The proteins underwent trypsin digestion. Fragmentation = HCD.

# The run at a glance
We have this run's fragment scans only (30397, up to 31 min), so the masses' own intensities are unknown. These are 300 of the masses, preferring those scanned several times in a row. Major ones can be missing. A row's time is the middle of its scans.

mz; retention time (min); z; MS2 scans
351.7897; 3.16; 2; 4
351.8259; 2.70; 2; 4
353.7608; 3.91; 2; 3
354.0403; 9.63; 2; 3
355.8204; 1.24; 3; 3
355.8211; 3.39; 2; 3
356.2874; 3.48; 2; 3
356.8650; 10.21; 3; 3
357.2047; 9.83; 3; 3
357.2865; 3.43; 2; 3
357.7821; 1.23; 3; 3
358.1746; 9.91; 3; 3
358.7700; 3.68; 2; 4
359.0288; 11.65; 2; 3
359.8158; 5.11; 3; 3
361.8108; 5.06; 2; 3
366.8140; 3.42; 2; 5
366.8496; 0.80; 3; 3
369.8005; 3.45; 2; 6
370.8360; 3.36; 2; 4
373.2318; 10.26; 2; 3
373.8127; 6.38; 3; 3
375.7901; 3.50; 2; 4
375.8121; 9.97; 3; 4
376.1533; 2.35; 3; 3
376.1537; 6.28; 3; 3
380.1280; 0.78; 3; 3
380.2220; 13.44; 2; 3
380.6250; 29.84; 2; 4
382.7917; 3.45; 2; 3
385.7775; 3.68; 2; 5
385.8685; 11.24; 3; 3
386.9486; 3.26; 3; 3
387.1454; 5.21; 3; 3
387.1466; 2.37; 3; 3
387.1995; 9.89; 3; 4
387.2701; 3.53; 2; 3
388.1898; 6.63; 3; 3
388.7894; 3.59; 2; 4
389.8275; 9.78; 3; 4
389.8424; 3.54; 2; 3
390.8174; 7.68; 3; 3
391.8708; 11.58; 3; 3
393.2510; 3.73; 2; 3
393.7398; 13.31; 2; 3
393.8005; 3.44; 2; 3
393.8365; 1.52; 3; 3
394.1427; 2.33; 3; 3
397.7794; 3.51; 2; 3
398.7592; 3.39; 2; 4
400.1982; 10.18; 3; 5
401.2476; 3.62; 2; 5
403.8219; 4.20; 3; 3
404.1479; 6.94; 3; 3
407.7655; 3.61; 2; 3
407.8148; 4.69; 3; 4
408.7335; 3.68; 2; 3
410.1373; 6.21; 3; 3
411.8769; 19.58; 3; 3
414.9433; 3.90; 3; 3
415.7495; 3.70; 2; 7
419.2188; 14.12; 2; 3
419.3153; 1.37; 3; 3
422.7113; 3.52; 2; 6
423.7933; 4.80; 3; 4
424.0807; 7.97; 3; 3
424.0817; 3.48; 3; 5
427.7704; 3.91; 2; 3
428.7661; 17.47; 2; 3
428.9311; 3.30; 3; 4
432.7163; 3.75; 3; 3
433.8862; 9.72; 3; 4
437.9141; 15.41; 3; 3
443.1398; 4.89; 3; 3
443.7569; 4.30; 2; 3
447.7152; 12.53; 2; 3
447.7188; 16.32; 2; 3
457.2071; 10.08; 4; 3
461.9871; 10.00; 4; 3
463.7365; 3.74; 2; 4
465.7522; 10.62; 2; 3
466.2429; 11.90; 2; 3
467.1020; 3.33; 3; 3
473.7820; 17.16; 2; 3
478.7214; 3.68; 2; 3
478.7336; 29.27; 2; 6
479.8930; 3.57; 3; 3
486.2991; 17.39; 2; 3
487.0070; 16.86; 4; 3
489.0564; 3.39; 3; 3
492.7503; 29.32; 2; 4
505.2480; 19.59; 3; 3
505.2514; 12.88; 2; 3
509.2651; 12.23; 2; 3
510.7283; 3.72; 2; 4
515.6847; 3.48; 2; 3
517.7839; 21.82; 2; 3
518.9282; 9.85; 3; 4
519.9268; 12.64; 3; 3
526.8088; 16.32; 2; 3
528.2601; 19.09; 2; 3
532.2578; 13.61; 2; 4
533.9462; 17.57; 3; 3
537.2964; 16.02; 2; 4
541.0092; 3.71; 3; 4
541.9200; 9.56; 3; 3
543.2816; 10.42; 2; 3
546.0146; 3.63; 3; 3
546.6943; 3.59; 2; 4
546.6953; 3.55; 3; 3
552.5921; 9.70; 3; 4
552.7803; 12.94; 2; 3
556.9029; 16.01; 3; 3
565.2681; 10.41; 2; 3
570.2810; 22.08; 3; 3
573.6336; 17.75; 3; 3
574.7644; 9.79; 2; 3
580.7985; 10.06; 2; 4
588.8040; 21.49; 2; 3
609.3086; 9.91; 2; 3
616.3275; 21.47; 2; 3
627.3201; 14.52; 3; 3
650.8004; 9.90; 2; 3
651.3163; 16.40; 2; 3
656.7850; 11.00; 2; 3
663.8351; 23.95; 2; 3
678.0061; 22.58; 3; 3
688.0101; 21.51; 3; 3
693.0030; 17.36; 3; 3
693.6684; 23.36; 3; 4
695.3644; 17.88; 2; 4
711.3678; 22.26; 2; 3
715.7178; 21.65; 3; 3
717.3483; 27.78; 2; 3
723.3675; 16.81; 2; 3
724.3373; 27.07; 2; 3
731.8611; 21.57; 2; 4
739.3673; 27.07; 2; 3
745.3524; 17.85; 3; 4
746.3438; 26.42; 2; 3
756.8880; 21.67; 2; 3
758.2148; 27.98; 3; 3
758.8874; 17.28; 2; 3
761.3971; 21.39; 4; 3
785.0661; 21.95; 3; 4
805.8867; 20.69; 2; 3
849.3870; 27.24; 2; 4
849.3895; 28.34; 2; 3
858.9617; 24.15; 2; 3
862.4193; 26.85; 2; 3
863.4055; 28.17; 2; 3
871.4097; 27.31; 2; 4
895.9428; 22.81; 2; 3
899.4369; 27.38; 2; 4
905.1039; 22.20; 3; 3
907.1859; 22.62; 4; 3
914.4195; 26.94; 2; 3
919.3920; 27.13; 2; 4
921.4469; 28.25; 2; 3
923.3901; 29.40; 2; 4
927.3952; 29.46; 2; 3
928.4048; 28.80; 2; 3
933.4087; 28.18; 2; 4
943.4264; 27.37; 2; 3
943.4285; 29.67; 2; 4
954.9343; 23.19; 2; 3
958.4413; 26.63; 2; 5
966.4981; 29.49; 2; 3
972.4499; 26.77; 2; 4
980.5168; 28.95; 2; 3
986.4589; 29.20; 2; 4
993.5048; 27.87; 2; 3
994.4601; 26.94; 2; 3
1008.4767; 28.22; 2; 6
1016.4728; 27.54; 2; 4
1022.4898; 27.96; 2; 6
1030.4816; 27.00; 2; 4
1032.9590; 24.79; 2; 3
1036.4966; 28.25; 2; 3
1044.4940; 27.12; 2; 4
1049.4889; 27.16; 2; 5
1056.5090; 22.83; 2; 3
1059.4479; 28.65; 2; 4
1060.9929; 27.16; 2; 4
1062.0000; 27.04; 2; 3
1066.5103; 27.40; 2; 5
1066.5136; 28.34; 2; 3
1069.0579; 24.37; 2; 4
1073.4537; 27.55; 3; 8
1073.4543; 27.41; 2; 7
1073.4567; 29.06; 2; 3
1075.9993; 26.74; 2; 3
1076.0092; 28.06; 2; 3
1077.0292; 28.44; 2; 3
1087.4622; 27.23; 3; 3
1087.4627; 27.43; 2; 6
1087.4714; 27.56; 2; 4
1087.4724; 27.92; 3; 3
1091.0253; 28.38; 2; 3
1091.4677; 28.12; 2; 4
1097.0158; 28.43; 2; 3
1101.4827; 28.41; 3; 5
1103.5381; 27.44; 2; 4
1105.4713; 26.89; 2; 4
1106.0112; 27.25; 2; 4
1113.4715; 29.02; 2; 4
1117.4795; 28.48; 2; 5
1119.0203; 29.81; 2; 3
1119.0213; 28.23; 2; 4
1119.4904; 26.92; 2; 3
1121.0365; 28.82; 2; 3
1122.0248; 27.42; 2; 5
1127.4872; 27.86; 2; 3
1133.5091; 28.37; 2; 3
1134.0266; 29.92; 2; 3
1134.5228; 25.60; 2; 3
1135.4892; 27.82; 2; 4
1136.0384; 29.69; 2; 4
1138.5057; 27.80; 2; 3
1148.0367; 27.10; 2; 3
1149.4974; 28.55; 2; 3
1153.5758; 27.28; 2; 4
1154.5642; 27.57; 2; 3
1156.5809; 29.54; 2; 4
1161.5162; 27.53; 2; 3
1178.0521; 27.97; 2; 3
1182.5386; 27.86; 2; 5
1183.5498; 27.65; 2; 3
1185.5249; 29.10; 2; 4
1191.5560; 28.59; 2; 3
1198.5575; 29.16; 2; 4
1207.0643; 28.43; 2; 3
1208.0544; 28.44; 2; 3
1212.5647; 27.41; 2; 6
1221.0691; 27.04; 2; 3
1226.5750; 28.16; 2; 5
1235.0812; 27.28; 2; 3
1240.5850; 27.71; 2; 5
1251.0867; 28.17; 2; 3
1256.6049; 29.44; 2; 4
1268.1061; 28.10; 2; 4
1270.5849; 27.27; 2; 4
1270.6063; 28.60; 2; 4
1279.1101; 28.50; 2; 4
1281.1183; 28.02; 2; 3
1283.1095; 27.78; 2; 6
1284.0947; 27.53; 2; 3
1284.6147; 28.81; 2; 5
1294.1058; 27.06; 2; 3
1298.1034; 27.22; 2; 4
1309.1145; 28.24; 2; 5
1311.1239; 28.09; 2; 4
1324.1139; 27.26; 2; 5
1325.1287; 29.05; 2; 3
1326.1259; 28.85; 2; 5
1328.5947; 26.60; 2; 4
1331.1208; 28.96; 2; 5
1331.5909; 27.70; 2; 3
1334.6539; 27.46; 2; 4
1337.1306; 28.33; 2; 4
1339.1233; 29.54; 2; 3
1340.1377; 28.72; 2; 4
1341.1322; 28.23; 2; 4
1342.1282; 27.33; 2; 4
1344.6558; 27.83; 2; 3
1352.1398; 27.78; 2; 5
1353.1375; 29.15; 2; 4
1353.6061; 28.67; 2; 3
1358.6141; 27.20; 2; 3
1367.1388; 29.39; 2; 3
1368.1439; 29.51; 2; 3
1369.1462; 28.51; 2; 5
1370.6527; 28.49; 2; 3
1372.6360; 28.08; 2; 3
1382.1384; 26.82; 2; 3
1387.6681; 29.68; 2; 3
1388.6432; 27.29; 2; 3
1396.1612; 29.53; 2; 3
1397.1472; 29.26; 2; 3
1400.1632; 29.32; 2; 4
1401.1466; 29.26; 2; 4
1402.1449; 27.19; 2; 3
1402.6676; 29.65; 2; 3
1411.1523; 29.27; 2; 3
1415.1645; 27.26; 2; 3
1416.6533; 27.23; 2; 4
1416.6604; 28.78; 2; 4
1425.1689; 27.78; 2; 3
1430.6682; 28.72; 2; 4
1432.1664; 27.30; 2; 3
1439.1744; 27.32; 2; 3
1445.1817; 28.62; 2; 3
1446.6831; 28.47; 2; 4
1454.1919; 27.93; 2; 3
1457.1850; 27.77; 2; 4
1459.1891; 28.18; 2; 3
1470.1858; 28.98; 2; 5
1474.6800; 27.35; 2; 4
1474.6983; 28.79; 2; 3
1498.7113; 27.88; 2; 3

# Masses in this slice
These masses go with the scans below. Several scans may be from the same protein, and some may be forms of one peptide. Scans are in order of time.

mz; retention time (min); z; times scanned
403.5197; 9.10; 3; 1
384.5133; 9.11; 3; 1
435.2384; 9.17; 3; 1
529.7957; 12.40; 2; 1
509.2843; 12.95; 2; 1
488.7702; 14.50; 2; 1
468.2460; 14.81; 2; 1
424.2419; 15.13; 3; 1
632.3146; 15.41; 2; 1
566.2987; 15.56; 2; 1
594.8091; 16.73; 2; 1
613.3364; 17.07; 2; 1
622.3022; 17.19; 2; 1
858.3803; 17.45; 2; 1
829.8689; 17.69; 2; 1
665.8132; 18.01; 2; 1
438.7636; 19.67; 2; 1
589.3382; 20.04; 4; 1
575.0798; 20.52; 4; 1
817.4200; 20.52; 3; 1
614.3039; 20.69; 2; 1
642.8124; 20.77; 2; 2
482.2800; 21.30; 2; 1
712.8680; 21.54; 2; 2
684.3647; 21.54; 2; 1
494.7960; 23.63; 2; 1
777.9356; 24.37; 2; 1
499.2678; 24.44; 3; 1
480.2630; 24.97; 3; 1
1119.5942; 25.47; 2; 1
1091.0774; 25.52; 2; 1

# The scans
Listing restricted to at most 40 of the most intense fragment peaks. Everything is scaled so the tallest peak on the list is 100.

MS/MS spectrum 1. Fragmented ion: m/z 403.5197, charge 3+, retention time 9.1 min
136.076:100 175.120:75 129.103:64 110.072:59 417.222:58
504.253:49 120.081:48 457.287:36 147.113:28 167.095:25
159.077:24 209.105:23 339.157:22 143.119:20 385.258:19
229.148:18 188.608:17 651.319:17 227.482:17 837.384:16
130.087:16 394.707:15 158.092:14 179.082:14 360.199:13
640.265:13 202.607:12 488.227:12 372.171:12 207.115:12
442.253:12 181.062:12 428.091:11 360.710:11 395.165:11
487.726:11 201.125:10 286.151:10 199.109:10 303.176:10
Possible sequences:
1. YAHE[Carbamidomethyl]FSGGQR, very likely
Fragment assignments: 136.08 imm(Y), 175.12 y1+, 110.07 imm(H), 417.22 y4+, 504.25 y5+, 120.08 imm(F), 209.11 AH internal, 651.32 y6+, 837.38 y7+, 158.09 y1-NH3+, 360.20 y3+, 488.23 y8++ isotope, 372.17 b3+, 207.12 a2+, 395.17 AHE[Carbamidomethyl] internal, 487.73 y8++, 286.15 y2-NH3+, 303.18 y2+

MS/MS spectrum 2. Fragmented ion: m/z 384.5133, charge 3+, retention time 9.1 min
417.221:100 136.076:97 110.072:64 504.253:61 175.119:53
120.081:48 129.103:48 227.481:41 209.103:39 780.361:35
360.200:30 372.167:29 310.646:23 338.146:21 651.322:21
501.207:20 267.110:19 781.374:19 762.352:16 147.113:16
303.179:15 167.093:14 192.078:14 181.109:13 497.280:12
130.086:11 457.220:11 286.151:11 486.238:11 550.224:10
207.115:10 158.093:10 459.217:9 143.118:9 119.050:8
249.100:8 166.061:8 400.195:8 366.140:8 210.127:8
Compared with scan 1, this peptide measures about 57.02 Da lighter. Shared peaks include that scan's b3+, y1+, y2+, y3+, y4+, y5+ and y6+. Moved by the same mass, divided by the ion's charge: that scan's y7+ to 780.36, y8++ to 459.22.
Possible sequences:
1. YAHEFSGGQR, near certain
Fragment assignments: 417.22 y4+, 136.08 imm(Y), 110.07 imm(H), 504.25 y5+, 175.12 y1+, 120.08 imm(F), 209.10 AH internal, 780.36 y7+, 360.20 y3+, 372.17 b3+, 338.15 AHE internal, 651.32 y6+, 501.21 b4+, 267.11 HE internal, 762.35 y7-H2O+, 303.18 y2+, 181.11 AH-CO internal, 286.15 y2-NH3+, 486.24 y5-H2O+, 207.12 a2+, 158.09 y1-NH3+, 459.22 y8++, 249.10 HE-H2O internal, 400.20 y4-NH3+

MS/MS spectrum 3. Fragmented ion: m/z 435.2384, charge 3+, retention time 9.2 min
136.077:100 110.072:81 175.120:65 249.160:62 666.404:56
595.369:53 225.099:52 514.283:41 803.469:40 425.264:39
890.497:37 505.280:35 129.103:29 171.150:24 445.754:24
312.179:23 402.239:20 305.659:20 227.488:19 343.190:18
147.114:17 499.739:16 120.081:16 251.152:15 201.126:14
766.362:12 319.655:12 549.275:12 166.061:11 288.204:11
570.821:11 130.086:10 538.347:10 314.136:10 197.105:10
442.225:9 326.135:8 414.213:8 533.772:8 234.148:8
Possible sequences:
1. YIHSHAGILHR, near certain
Fragment assignments: 136.08 imm(Y), 110.07 imm(H), 175.12 y1+, 249.16 a2+, 666.40 y6+, 595.37 y5+, 225.10 HS internal, 514.28 y9++, 803.47 y7+, 425.26 y3+, 890.50 y8+, 505.28 y9-H2O++, 445.75 y8++, 312.18 y2+, 402.24 y7++, 343.19 y9+++, 251.15 IH internal, 766.36 b7+, 319.66 b5++, 570.82 y10++, 538.35 y4+, 197.11 HS-CO internal, 414.21 b3+

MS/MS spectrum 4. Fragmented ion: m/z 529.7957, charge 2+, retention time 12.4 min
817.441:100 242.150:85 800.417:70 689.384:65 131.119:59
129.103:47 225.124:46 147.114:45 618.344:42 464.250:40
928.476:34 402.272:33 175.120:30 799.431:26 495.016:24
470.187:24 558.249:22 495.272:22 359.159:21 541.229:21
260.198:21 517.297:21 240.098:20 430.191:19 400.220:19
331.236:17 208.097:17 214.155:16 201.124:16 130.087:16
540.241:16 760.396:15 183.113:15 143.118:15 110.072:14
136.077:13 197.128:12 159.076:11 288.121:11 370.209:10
Possible sequences:
1. LQQATDAAIK, near certain
Fragment assignments: 817.44 y8+, 242.15 b2+, 800.42 y8-NH3+, 689.38 y7+, 129.10 y1-H2O+, 225.12 b2-NH3+, 147.11 y1+, 618.34 y6+, 464.25 y9-H2O++, 928.48 y9-NH3+, 402.27 y4+, 799.43 y8-H2O+, 359.16 ATDA internal, 260.20 y2+, 517.30 y5+, 400.22 y8-H2O++, 331.24 y3+, 214.16 a2+, 130.09 y1-NH3+, 288.12 ATD internal, 370.21 b3+

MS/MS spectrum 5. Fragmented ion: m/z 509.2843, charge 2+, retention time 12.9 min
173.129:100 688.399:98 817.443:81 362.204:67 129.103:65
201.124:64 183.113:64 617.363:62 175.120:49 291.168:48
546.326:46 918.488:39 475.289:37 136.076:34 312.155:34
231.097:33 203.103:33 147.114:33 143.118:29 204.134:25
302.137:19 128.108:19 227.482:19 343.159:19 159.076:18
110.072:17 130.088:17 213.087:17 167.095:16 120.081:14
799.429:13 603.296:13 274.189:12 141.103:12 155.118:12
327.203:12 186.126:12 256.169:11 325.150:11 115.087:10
Possible sequences:
1. VTEAAAIASGK, near certain
Fragment assignments: 173.13 a2+, 688.40 y8+, 817.44 y9+, 362.20 y4+, 129.10 y1-H2O+, 201.12 b2+, 183.11 b2-H2O+, 617.36 y7+, 291.17 y3+, 546.33 y6+, 918.49 y10+, 475.29 y5+, 312.16 b3-H2O+, 231.10 TE internal, 203.10 TE-CO internal, 147.11 y1+, 204.13 y2+, 302.14 TEA internal, 159.08 AS internal, 130.09 y1-NH3+, 213.09 TE-H2O internal, 799.43 y9-H2O+, 327.20 AAAI internal, 186.13 y2-H2O+, 256.17 AAI internal

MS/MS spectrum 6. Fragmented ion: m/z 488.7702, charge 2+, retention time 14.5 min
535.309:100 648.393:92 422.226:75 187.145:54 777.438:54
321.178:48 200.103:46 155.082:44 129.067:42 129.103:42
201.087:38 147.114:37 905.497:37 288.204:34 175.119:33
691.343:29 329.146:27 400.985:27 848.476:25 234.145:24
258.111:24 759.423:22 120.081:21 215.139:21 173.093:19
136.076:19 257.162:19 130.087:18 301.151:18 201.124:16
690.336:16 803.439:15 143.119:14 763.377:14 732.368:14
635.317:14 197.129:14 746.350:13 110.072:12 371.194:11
Possible sequences:
1. AGAEILTSSK, near certain
Fragment assignments: 535.31 y5+, 648.39 y6+, 422.23 y4+, 187.15 LT-CO internal, 777.44 y7+, 321.18 y3+, 200.10 b3+, 129.07 b2+, 129.10 y1-H2O+, 201.09 AE internal, 147.11 y1+, 905.50 y9+, 329.15 b4+, 848.48 y8+, 234.15 y2+, 258.11 GAE internal, 759.42 y7-H2O+, 215.14 LT internal, 173.09 AE-CO internal, 130.09 y1-NH3+, 301.15 a4+, 197.13 LT-H2O internal, 371.19 GAEI internal

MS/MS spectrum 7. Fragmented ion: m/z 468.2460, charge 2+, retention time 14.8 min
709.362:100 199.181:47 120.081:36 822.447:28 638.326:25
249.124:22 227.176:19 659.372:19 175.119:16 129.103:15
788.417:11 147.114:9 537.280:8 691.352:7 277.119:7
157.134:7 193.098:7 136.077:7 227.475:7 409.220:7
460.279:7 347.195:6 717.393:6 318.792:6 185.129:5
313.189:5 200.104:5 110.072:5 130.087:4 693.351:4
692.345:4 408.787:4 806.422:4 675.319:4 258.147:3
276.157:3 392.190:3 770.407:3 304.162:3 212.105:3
Possible sequences:
1. FEAQLAEK, near certain
Fragment assignments: 120.08 imm(F), 249.12 a2+, 659.37 y6+, 129.10 y1-H2O+, 788.42 y7+, 147.11 y1+, 277.12 b2+, 460.28 y4+, 347.20 y3+, 313.19 AQL internal, 130.09 y1-NH3+, 258.15 y2-H2O+, 276.16 y2+, 770.41 y7-H2O+

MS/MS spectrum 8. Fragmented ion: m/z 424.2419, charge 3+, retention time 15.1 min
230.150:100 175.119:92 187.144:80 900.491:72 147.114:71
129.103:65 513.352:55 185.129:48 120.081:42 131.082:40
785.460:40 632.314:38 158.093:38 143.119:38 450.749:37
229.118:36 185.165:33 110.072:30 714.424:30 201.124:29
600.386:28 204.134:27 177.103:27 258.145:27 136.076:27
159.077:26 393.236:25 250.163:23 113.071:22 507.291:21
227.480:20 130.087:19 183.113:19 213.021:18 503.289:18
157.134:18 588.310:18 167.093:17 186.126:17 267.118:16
Possible sequences:
1. [Carbamidomethyl]-TVIDANSPLKR, very likely
Fragment assignments: 230.15 a2+, 175.12 y1+, 900.49 y8+, 513.35 y4+, 131.08 a1+, 785.46 y7+, 158.09 y1-NH3+, 450.75 y8++, 229.12 ID internal, 714.42 y6+, 201.12 ID-CO internal, 600.39 y5+, 258.15 b2+, 159.08 b1+, 393.24 y7++, 507.29 y9++

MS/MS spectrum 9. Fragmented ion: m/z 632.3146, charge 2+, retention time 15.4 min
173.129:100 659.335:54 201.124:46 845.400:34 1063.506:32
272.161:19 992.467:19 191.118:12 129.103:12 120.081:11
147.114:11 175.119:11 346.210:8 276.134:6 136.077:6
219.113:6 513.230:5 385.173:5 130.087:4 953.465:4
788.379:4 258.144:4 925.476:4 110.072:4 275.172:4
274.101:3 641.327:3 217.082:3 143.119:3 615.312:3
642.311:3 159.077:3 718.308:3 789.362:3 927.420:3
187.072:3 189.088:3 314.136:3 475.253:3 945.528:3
Possible sequences:
1. TVAFGEPSEAQK, near certain
Fragment assignments: 173.13 a2+, 659.34 y6+, 201.12 b2+, 845.40 y8+, 1063.51 y10+, 272.16 b3+, 992.47 y9+, 191.12 AF-CO internal, 129.10 y1-H2O+, 120.08 imm(F), 147.11 y1+, 346.21 y3+, 276.13 AFG internal, 219.11 AF internal, 513.23 PSEAQ internal, 385.17 PSEA internal, 130.09 y1-NH3+, 788.38 y7+, 258.14 y2-NH3+, 275.17 y2+, 641.33 y6-H2O+, 217.08 SE internal, 642.31 y6-NH3+, 159.08 GE-CO internal, 187.07 GE internal, 189.09 SE-CO internal, 314.14 EPS internal, 475.25 y4+

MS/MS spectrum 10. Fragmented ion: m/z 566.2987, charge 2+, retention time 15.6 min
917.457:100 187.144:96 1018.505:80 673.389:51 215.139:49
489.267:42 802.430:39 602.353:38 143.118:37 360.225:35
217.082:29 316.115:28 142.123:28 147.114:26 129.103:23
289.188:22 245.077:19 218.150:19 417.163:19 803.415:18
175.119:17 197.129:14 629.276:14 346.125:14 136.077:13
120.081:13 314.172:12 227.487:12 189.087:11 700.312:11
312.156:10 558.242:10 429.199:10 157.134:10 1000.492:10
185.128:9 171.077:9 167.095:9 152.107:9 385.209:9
Possible sequences:
1. ITDEAIEAAAK, near certain
Fragment assignments: 917.46 y9+, 187.14 a2+, 1018.51 y10+, 673.39 y7+, 215.14 b2+, 489.27 y5+, 802.43 y8+, 602.35 y6+, 360.23 y4+, 217.08 TD internal, 316.12 DEA internal, 147.11 y1+, 129.10 y1-H2O+, 289.19 y3+, 245.08 DE internal, 218.15 y2+, 417.16 TDEA internal, 197.13 b2-H2O+, 346.13 TDE internal, 314.17 EAI internal, 189.09 TD-CO internal, 312.16 b3-H2O+, 429.20 DEAI internal, 157.13 AI-CO internal, 1000.49 y10-H2O+, 185.13 AI internal, 385.21 AIEA internal

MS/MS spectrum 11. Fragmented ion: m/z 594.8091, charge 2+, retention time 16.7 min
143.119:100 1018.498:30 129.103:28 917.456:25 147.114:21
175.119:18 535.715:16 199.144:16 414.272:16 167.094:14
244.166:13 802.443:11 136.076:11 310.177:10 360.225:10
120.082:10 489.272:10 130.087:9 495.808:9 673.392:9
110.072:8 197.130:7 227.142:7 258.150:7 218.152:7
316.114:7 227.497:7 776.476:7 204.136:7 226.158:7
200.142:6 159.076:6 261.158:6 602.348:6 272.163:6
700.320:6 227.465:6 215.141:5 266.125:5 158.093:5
Compared with scan 10, this peptide measures about 57.02 Da heavier. Shared peaks include that scan's y2+, y4+, y5+, y6+, y7+, y8+, y9+ and y10+. Moved by the same mass: that scan's b2+ to 272.16.
Possible sequences:
1. [Carbamidomethyl]-ITDEAIEAAAK, likely
2. ITD[Carbamidomethyl]EAIEAAAK, long shot
The site of the modification is ambiguous.
Fragment assignments (first sequence): 143.12 a1+, 1018.50 y10+, 129.10 y1-H2O+, 917.46 y9+, 147.11 y1+, 244.17 a2+, 802.44 y8+, 360.23 y4+, 489.27 y5+, 130.09 y1-NH3+, 673.39 y7+, 218.15 y2+, 316.11 DEA internal, 200.14 y2-H2O+, 602.35 y6+, 272.16 b2+

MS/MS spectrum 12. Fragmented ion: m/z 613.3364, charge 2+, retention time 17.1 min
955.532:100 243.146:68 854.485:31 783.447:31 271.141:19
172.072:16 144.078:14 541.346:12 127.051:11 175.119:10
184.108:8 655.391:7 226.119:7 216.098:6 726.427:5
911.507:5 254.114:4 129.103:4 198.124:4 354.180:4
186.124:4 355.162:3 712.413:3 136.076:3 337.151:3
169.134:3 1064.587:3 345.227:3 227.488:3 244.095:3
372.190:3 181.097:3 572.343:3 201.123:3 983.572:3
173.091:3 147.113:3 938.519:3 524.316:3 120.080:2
Possible sequences:
1. [Carbamidomethyl]-NVTAGANPVGIR, very likely
Fragment assignments: 955.53 y10+, 243.15 a2+, 854.49 y9+, 783.45 y8+, 271.14 b2+, 172.07 b1+, 144.08 a1+, 541.35 y5+, 175.12 y1+, 655.39 y6+, 726.43 y7+, 254.11 b2-NH3+, 354.18 b3-H2O+, 355.16 b3-NH3+, 345.23 y3+, 372.19 b3+, 201.12 VT internal, 173.09 TA internal, 524.32 y5-NH3+

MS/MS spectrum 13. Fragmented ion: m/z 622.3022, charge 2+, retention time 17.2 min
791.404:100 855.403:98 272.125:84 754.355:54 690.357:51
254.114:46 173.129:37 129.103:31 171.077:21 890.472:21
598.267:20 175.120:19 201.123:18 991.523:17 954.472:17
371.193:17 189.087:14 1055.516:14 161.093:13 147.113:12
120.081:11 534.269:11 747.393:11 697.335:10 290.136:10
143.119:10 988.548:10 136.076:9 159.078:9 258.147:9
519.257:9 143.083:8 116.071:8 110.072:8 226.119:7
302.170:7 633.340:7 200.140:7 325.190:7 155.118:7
Possible sequences:
1. STTVTGVEM[Oxidation]FR, near certain
Fragment assignments: 791.40 y7-CH4SO+, 855.40 y7+, 272.13 b3-H2O+, 754.36 y6+, 690.36 y6-CH4SO+, 173.13 TV-CO internal, 171.08 b2-H2O+, 890.47 y8-CH4SO+, 598.27 y4+, 175.12 y1+, 201.12 TV internal, 991.52 y9-CH4SO+, 954.47 y8+, 371.19 b4-H2O+, 189.09 b2+, 1055.52 y9+, 161.09 a2+, 120.08 imm(F), 534.27 y4-CH4SO+, 697.34 y5+, 290.14 b3+, 159.08 TG internal, 258.15 VTG internal, 519.26 y9-H2O++, 302.17 TTV internal, 633.34 y5-CH4SO+

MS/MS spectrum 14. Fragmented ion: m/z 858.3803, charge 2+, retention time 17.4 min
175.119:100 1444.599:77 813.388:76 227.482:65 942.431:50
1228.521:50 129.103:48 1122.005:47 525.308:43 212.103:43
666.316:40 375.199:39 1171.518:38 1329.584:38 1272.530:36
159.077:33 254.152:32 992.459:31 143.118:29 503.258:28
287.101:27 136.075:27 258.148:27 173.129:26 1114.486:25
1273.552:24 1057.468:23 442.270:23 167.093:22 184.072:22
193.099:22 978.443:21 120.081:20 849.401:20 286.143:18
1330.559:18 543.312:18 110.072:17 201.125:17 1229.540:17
Possible sequences:
1. ASIDTND[Carbamidomethyl]EFYQAER, likely
2. ASID[Carbamidomethyl]TNDEFYQAER, long shot
The site of the modification is ambiguous.
Fragment assignments (first sequence): 175.12 y1+, 1444.60 y11+, 813.39 y6+, 942.43 y7+, 1228.52 y9+, 666.32 y5+, 375.20 y3+, 1329.58 y10+, 159.08 b2+, 254.15 b3-H2O+, 503.26 y4+, 287.10 ND[Carbamidomethyl] internal, 136.08 imm(Y), 173.13 SI-CO internal, 1114.49 y8+, 120.08 imm(F), 201.13 SI internal

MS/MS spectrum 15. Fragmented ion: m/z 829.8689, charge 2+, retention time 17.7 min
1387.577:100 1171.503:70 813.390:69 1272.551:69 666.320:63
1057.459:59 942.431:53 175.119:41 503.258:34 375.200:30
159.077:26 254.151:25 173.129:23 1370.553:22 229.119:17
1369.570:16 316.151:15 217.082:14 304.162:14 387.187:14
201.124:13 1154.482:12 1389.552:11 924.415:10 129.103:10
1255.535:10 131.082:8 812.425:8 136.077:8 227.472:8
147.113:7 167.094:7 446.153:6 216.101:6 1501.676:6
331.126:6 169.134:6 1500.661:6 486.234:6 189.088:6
Possible sequences:
1. ASIDTNDEFYQAER, near certain
Fragment assignments: 1387.58 y11+, 1171.50 y9+, 813.39 y6+, 1272.55 y10+, 666.32 y5+, 1057.46 y8+, 942.43 y7+, 175.12 y1+, 503.26 y4+, 375.20 y3+, 159.08 b2+, 254.15 b3-H2O+, 173.13 SI-CO internal, 1370.55 y11-NH3+, 229.12 ID internal, 1369.57 y11-H2O+, 316.15 SID internal, 217.08 DT internal, 304.16 y2+, 387.19 b4+, 201.12 SI internal, 1154.48 y9-NH3+, 924.42 y7-H2O+, 1255.54 y10-NH3+, 131.08 a2+, 136.08 imm(Y), 446.15 DTND internal, 1501.68 y12+ isotope, 331.13 DTN internal, 1500.66 y12+, 486.23 y4-NH3+, 189.09 DT-CO internal

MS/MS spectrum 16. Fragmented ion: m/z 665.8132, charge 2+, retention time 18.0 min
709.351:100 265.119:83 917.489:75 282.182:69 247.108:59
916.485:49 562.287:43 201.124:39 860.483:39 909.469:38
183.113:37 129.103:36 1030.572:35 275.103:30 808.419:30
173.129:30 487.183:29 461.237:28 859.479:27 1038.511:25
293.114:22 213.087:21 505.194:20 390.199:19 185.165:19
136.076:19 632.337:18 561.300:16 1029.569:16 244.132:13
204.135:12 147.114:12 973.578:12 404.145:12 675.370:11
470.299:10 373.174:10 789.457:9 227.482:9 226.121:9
Possible sequences:
1. EYETVFTANEK, near certain
Fragment assignments: 709.35 y6+, 265.12 a2+, 562.29 y5+, 201.12 TV internal, 909.47 y8+, 183.11 TV-H2O internal, 129.10 y1-H2O+, 275.10 b2-H2O+, 808.42 y7+, 173.13 TV-CO internal, 461.24 y4+, 1038.51 y9+, 293.11 b2+, 505.19 b4-H2O+, 390.20 y3+, 136.08 imm(Y), 147.11 y1+, 404.15 b3-H2O+, 373.17 y3-NH3+

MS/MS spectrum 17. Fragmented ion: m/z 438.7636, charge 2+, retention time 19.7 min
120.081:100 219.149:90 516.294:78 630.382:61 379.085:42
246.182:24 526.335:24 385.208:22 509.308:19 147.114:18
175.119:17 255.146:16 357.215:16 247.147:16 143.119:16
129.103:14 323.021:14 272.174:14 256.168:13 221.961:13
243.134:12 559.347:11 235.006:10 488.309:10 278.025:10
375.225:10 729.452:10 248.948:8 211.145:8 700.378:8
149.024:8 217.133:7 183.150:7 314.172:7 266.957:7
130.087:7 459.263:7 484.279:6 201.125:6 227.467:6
Possible sequences:
1. FVAAIEVK, near certain
Fragment assignments: 120.08 imm(F), 219.15 a2+, 630.38 y6+, 246.18 y2+, 385.21 AAIE internal, 147.11 y1+, 357.22 y3-H2O+, 247.15 b2+, 129.10 y1-H2O+, 256.17 AAI internal, 243.13 IE internal, 559.35 y5+, 488.31 y4+, 375.23 y3+, 729.45 y7+, 314.17 AIE internal, 130.09 y1-NH3+

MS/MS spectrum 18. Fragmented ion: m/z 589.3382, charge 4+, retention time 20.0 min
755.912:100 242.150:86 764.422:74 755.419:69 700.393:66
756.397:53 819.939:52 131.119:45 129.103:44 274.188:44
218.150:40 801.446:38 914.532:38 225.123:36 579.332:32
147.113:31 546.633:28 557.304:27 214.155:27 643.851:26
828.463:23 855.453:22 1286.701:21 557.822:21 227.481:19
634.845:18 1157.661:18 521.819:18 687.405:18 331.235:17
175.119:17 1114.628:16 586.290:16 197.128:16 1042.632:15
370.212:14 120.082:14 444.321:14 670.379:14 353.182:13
Possible sequences:
1. KGD[Carbamidomethyl]EVIGVIGSKPPHILPADVR, long shot
2. KGDE[Carbamidomethyl]VIGVIGSKPPHILPADVR, long shot
The site of the modification is ambiguous.
Fragment assignments (first sequence): 756.40 b7+, 274.19 y2+, 557.30 y5+, 855.45 b8+, 557.82 y10++, 175.12 y1+, 1114.63 y10+, 586.29 b5+, 670.38 y6+

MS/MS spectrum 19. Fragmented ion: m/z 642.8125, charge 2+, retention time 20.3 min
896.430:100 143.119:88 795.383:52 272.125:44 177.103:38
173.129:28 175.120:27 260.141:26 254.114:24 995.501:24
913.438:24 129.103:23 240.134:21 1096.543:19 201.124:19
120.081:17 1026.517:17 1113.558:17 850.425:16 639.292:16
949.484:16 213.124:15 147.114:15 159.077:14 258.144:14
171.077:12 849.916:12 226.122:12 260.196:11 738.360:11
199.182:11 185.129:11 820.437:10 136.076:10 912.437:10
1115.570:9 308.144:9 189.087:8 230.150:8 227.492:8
Against scan 13, the neutral mass is about 41.02 Da heavier. Shared peaks include scan 13's b2+ and y1+. Moved by the same mass: that scan's y4+ to 639.29, y5+ to 738.36, y6+ to 795.38, y7+ to 896.43, y8+ to 995.50.
Possible sequences:
1. STTVTGVE[Carbamidomethyl]MFR, toss-up
2. STTVTGVEM[Carbamidomethyl]FR, long shot
The site of the modification is ambiguous.
Fragment assignments (first sequence): 896.43 y7+, 795.38 y6+, 272.13 b3-H2O+, 175.12 y1+, 995.50 y8+, 240.13 VTG-H2O internal, 1096.54 y9+, 120.08 imm(F), 639.29 y4+, 258.14 VTG internal, 171.08 b2-H2O+, 738.36 y5+, 189.09 b2+

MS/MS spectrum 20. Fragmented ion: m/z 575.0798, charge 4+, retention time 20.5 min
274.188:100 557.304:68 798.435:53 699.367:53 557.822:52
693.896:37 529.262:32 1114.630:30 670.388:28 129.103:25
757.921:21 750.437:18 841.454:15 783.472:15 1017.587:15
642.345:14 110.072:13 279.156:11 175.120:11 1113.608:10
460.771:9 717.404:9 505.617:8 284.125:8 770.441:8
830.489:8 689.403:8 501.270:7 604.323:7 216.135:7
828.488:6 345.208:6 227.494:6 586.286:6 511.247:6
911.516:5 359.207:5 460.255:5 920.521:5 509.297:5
Possible sequences:
1. KGDEVIGVIGSKPPHILPADVR, near certain
Fragment assignments: 274.19 y2+, 557.30 y5+, 798.44 b8+, 699.37 b7+, 557.82 y10++, 693.90 y13++, 529.26 b5+, 1114.63 y10+, 670.39 y6+, 757.92 b15++, 750.44 y14++, 783.47 y7+, 1017.59 y9+, 642.35 b6+, 110.07 imm(H), 279.16 y5++, 175.12 y1+, 460.77 y8++, 505.62 b15+++, 284.13 b3-NH3+, 770.44 a8+, 501.27 a5+, 216.14 SK internal, 828.49 y16++, 511.25 b5-H2O+, 911.52 b9+, 460.26 y4+, 509.30 y9++

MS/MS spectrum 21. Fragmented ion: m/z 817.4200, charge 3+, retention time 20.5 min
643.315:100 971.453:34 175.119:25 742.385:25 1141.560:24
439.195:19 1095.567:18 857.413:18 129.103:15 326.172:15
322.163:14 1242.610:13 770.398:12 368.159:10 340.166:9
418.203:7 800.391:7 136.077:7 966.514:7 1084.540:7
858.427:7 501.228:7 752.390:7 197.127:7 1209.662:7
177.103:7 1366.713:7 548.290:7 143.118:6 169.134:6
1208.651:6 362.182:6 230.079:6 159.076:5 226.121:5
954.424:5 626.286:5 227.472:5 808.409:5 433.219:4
Possible sequences:
1. VKEAGPSTPVEITGLNDVPQAGDR, near certain
Fragment assignments: 643.32 y6+, 971.45 y9+, 175.12 y1+, 742.39 y7+, 1141.56 y11+, 1095.57 b11+, 857.41 y8+, 326.17 b7-H2O++, 322.16 y6++, 1242.61 y12+, 770.40 b8+, 418.20 y4+, 966.51 b10+, 1084.54 y10+, 752.39 b8-H2O+, 197.13 PV internal, 1209.66 b12+ isotope, 1366.71 b14+, 548.29 b11++, 169.13 PV-CO internal, 1208.65 b12+, 230.08 ND internal, 159.08 TG internal, 954.42 y9-NH3+, 626.29 y6-NH3+

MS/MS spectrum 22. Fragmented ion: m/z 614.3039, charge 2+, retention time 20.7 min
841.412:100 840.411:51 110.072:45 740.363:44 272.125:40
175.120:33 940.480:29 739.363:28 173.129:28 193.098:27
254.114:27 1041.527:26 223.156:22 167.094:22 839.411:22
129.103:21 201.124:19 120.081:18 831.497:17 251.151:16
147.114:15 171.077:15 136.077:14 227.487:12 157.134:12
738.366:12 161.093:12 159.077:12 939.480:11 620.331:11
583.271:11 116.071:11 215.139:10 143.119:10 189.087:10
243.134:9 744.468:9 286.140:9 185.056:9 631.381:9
Against scan 13, this peptide measures about 16.00 Da lighter. Recurring here: scan 13's b2+ and y1+. Moved by the same mass: scan 13's y6+ to 738.37, y7+ to 839.41.
Possible sequences:
1. STTVTGVEMFR, very likely
Fragment assignments: 272.13 b3-H2O+, 175.12 y1+, 839.41 y7+, 120.08 imm(F), 171.08 b2-H2O+, 738.37 y6+, 161.09 a2+, 189.09 b2+

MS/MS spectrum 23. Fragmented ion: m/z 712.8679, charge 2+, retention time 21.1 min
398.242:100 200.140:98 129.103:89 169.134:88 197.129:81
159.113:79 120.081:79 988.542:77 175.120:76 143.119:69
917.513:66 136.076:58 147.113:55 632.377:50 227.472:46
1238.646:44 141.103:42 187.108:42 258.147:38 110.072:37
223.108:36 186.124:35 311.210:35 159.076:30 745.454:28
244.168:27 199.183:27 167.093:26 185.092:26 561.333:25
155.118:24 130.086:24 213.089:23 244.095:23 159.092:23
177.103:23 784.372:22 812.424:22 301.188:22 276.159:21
Possible sequences:
1. SVSYAD[Carbamidomethyl]LAVSTVR, very likely
Fragment assignments: 159.11 a2+, 988.54 y9+, 175.12 y1+, 917.51 y8+, 136.08 imm(Y), 632.38 y6+, 1238.65 y11+, 187.11 b2+, 258.15 AVS internal, 745.45 y7+, 561.33 y5+

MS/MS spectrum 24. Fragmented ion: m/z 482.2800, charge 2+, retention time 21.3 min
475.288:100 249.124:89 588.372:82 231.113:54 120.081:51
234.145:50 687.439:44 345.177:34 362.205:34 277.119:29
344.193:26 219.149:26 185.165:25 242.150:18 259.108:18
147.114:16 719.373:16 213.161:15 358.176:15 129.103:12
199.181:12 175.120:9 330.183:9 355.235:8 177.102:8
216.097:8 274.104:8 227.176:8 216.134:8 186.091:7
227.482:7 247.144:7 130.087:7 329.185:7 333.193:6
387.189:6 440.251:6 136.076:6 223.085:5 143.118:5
Possible sequences:
1. EFVILQSK, near certain
Fragment assignments: 475.29 y4+, 249.12 a2+, 588.37 y5+, 120.08 imm(F), 234.15 y2+, 687.44 y6+, 345.18 y3-NH3+, 362.21 y3+, 277.12 b2+, 344.19 y3-H2O+, 219.15 FV-CO internal, 185.17 VI-CO internal, 242.15 LQ internal, 259.11 b2-H2O+, 147.11 y1+, 213.16 VI internal, 358.18 b3-H2O+, 129.10 y1-H2O+, 199.18 IL-CO internal, 355.24 ILQ internal, 216.10 QS internal, 227.18 IL internal, 216.13 y2-H2O+, 247.14 FV internal, 130.09 y1-NH3+, 329.19 LQS internal

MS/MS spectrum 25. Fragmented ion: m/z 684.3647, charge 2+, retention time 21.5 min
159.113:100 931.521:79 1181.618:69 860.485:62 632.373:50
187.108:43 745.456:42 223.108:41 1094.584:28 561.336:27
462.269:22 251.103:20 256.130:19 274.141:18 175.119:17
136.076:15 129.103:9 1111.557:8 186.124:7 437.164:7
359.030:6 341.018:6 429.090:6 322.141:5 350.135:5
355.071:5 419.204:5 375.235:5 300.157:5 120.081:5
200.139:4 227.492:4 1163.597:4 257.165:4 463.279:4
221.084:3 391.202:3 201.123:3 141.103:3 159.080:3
Relative to scan 23, the neutral mass is about 57.01 Da lighter. The peaks in common include scan 23's b2+, y1+, y5+, y6+ and y7+. Moved by the same mass: scan 23's y9+ to 931.52, y11+ to 1181.62.
Possible sequences:
1. SVSYADLAVSTVR, near certain
Fragment assignments: 159.11 a2+, 931.52 y9+, 1181.62 y11+, 860.49 y8+, 632.37 y6+, 187.11 b2+, 745.46 y7+, 223.11 SY-CO internal, 1094.58 y10+, 561.34 y5+, 462.27 y4+, 251.10 SY internal, 256.13 b3-H2O+, 274.14 b3+, 175.12 y1+, 136.08 imm(Y), 437.16 SYAD internal, 322.14 SYA internal, 350.14 YAD internal, 375.24 y3+, 300.16 ADL internal, 1163.60 y11-H2O+, 257.17 y2-NH3+, 201.12 TV internal

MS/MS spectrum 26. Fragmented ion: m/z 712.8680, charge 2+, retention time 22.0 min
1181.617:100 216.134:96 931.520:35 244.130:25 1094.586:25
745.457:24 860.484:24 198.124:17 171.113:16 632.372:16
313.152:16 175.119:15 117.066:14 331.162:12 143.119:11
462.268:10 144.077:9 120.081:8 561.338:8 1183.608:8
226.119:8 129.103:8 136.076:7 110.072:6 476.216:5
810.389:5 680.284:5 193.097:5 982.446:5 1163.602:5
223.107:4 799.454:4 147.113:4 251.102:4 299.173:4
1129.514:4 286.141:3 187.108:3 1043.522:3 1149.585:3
The same precursor as scan 23. A modification may sit on another residue here, which would move the fragments between the two sites. The peaks in common include that scan's y1+, y5+, y6+ and y7+.
Possible sequences:
1. [Carbamidomethyl]-SVSYADLAVSTVR, likely
Fragment assignments: 1181.62 y11+, 216.13 a2+, 931.52 y9+, 244.13 b2+, 1094.59 y10+, 745.46 y7+, 860.48 y8+, 171.11 AV internal, 632.37 y6+, 313.15 b3-H2O+, 175.12 y1+, 117.07 a1+, 331.16 b3+, 143.12 AV-CO internal, 462.27 y4+, 561.34 y5+, 226.12 b2-H2O+, 136.08 imm(Y), 476.22 b4-H2O+, 680.28 b6+, 1163.60 y11-H2O+, 223.11 SY-CO internal, 251.10 SY internal, 187.11 VS internal

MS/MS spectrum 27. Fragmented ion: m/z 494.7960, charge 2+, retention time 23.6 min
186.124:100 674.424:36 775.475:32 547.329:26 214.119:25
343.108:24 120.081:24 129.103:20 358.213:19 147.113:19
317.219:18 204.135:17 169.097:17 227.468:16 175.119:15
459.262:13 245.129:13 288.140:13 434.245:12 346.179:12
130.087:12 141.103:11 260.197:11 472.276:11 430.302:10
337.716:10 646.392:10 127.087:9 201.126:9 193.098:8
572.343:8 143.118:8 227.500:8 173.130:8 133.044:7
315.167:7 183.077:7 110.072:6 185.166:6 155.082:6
Possible sequences:
1. NVTPFLLGK, very likely
Fragment assignments: 186.12 a2+, 674.42 y6+, 775.48 y7+, 214.12 b2+, 120.08 imm(F), 129.10 y1-H2O+, 358.21 PFL internal, 147.11 y1+, 317.22 y3+, 204.14 y2+, 459.26 TPFL internal, 245.13 PF internal, 346.18 TPF internal, 130.09 y1-NH3+, 430.30 y4+, 337.72 y6++, 201.13 VT internal, 173.13 VT-CO internal, 315.17 b3+

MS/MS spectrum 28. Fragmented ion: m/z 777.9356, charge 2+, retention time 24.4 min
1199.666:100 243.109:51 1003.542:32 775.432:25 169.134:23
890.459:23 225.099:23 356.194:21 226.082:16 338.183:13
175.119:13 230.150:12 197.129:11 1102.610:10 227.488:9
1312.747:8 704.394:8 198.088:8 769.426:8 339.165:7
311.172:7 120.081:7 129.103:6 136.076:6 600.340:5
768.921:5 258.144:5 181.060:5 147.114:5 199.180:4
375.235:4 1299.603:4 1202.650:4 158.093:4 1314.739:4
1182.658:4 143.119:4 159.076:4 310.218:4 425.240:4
Possible sequences:
1. QNLPVLN[Deamidated]ASIETVR, very likely
Fragment assignments: 1199.67 y11+, 243.11 b2+, 1003.54 y9+, 775.43 y7+, 169.13 PV-CO internal, 890.46 y8+, 225.10 b2-H2O+, 356.19 b3+, 226.08 b2-NH3+, 338.18 b3-H2O+, 175.12 y1+, 197.13 PV internal, 1102.61 y10+, 1312.75 y12+, 704.39 y6+, 769.43 precursor-H2O++ isotope, 339.17 b3-NH3+, 600.34 y11++, 768.92 precursor-H2O++, 375.24 y3+, 158.09 y1-NH3+, 159.08 AS internal, 425.24 PVLN[Deamidated] internal

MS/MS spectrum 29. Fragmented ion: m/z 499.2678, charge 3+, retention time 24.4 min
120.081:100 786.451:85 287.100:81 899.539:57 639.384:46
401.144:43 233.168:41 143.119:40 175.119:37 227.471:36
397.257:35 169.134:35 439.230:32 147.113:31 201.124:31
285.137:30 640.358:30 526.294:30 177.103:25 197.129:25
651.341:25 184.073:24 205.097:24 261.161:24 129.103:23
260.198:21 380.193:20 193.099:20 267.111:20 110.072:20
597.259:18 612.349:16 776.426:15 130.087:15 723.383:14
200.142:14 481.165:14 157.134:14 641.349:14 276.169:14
Possible sequences:
1. [Carbamidomethyl]-NDNPVIFLEHLK, toss-up
2. ND[Carbamidomethyl]NPVIFLEHLK, long shot
The site of the modification is ambiguous.
Fragment assignments (first sequence): 120.08 imm(F), 786.45 y6+, 287.10 b2+, 899.54 y7+, 639.38 y5+, 401.14 b3+, 233.17 IF-CO internal, 397.26 y3+, 169.13 PV-CO internal, 147.11 y1+, 526.29 y4+, 197.13 PV internal, 261.16 IF internal, 129.10 y1-H2O+, 260.20 y2+, 380.19 LEH internal, 267.11 EH internal, 110.07 imm(H), 597.26 b5+, 130.09 y1-NH3+, 481.17 b4-NH3+

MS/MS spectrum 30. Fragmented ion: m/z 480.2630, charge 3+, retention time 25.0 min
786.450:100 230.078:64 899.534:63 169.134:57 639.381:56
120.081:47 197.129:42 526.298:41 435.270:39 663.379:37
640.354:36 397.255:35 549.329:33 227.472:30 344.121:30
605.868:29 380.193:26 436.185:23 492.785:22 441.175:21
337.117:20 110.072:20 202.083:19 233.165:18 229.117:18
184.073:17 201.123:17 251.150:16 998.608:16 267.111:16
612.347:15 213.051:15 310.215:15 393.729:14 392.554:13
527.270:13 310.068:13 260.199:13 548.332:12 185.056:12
Possible sequences:
1. NDNPVIFLEHLK, near certain
Fragment assignments: 786.45 y6+, 230.08 b2+, 899.53 y7+, 169.13 PV-CO internal, 639.38 y5+, 120.08 imm(F), 197.13 PV internal, 526.30 y4+, 397.26 y3+, 344.12 b3+, 380.19 LEH internal, 441.18 b4+, 110.07 imm(H), 202.08 a2+, 251.15 HL internal, 998.61 y8+, 267.11 EH internal, 213.05 b2-NH3+, 393.73 y6++, 260.20 y2+, 548.33 y9++

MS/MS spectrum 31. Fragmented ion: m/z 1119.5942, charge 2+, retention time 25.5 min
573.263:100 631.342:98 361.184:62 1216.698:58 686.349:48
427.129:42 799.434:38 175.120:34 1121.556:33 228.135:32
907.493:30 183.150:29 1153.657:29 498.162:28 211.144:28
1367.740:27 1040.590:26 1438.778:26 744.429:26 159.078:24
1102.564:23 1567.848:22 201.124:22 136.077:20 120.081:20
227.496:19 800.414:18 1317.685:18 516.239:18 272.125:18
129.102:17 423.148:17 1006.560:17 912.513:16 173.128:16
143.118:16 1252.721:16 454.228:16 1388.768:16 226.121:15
Possible sequences:
1. TVAEAAQEADVIQILLPDE[Carbamidomethyl]R, toss-up
Fragment assignments: 573.26 y4+, 361.18 y2+, 686.35 y5+, 799.43 y6+, 175.12 y1+, 183.15 LP-CO internal, 1153.66 y9+, 211.14 LP internal, 1367.74 y11+, 1040.59 y8+, 1438.78 y12+, 1567.85 y13+, 201.12 b2+, 272.13 AEA internal, 912.51 y7+, 173.13 a2+, 1252.72 y10+, 454.23 b5-H2O+

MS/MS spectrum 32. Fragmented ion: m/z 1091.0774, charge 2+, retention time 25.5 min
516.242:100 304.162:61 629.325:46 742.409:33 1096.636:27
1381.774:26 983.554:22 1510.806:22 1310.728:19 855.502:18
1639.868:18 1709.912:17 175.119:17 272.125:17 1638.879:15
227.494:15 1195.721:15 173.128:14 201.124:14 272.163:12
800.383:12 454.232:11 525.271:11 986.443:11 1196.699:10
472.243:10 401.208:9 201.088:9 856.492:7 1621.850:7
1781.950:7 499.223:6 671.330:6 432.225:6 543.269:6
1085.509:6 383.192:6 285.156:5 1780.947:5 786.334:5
Possible sequences:
1. TVAEAAQEADVIQILLPDER, near certain
Fragment assignments: 516.24 y4+, 304.16 y2+, 629.33 y5+, 742.41 y6+, 1096.64 y9+, 1381.77 y12+, 983.55 y8+, 1510.81 y13+, 1310.73 y11+, 855.50 y7+, 1709.91 y15+, 175.12 y1+, 272.13 AEA internal, 1638.88 y14+, 1195.72 y10+, 173.13 a2+, 201.12 b2+, 272.16 b3+, 800.38 b8+, 454.23 b5-H2O+, 525.27 b6-H2O+, 986.44 b10+, 472.24 b5+, 401.21 b4+, 201.09 AE internal, 1621.85 y14-NH3+, 1781.95 y16+ isotope, 499.22 y4-NH3+, 671.33 b7+, 543.27 b6+, 1085.51 b11+, 383.19 b4-H2O+, 1780.95 y16+

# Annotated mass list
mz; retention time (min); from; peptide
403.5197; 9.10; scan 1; YAHE[Carbamidomethyl]FSGGQR
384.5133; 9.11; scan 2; YAHEFSGGQR
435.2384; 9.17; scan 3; YIHSHAGILHR
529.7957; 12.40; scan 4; LQQATDAAIK
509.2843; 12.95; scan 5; VTEAAAIASGK
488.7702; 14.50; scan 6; AGAEILTSSK
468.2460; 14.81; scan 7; FEAQLAEK
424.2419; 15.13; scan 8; [Carbamidomethyl]-TVIDANSPLKR
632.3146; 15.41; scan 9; TVAFGEPSEAQK
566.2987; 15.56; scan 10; ITDEAIEAAAK
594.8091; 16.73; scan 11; [Carbamidomethyl]-ITDEAIEAAAK (site uncertain)
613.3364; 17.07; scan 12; [Carbamidomethyl]-NVTAGANPVGIR
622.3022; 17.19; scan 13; STTVTGVEM[Oxidation]FR
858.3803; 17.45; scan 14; ASIDTND[Carbamidomethyl]EFYQAER (uncertain)
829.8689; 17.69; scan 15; ASIDTNDEFYQAER
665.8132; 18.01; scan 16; EYETVFTANEK
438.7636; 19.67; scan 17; FVAAIEVK
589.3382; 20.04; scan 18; KGD[Carbamidomethyl]EVIGVIGSKPPHILPADVR (only a guess)
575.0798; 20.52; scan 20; KGDEVIGVIGSKPPHILPADVR
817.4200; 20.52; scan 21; VKEAGPSTPVEITGLNDVPQAGDR
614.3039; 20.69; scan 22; STTVTGVEMFR
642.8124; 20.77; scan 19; STTVTGVE[Carbamidomethyl]MFR (uncertain)
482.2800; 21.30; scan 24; EFVILQSK
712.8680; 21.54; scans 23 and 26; SVSYAD[Carbamidomethyl]LAVSTVR
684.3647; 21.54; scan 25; SVSYADLAVSTVR
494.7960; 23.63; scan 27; NVTPFLLGK
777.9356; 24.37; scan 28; QNLPVLN[Deamidated]ASIETVR
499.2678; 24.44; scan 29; [Carbamidomethyl]-NDNPVIFLEHLK (only a guess)
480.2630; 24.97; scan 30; NDNPVIFLEHLK
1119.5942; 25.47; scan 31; TVAEAAQEADVIQILLPDE[Carbamidomethyl]R (only a guess)
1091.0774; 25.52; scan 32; TVAEAAQEADVIQILLPDER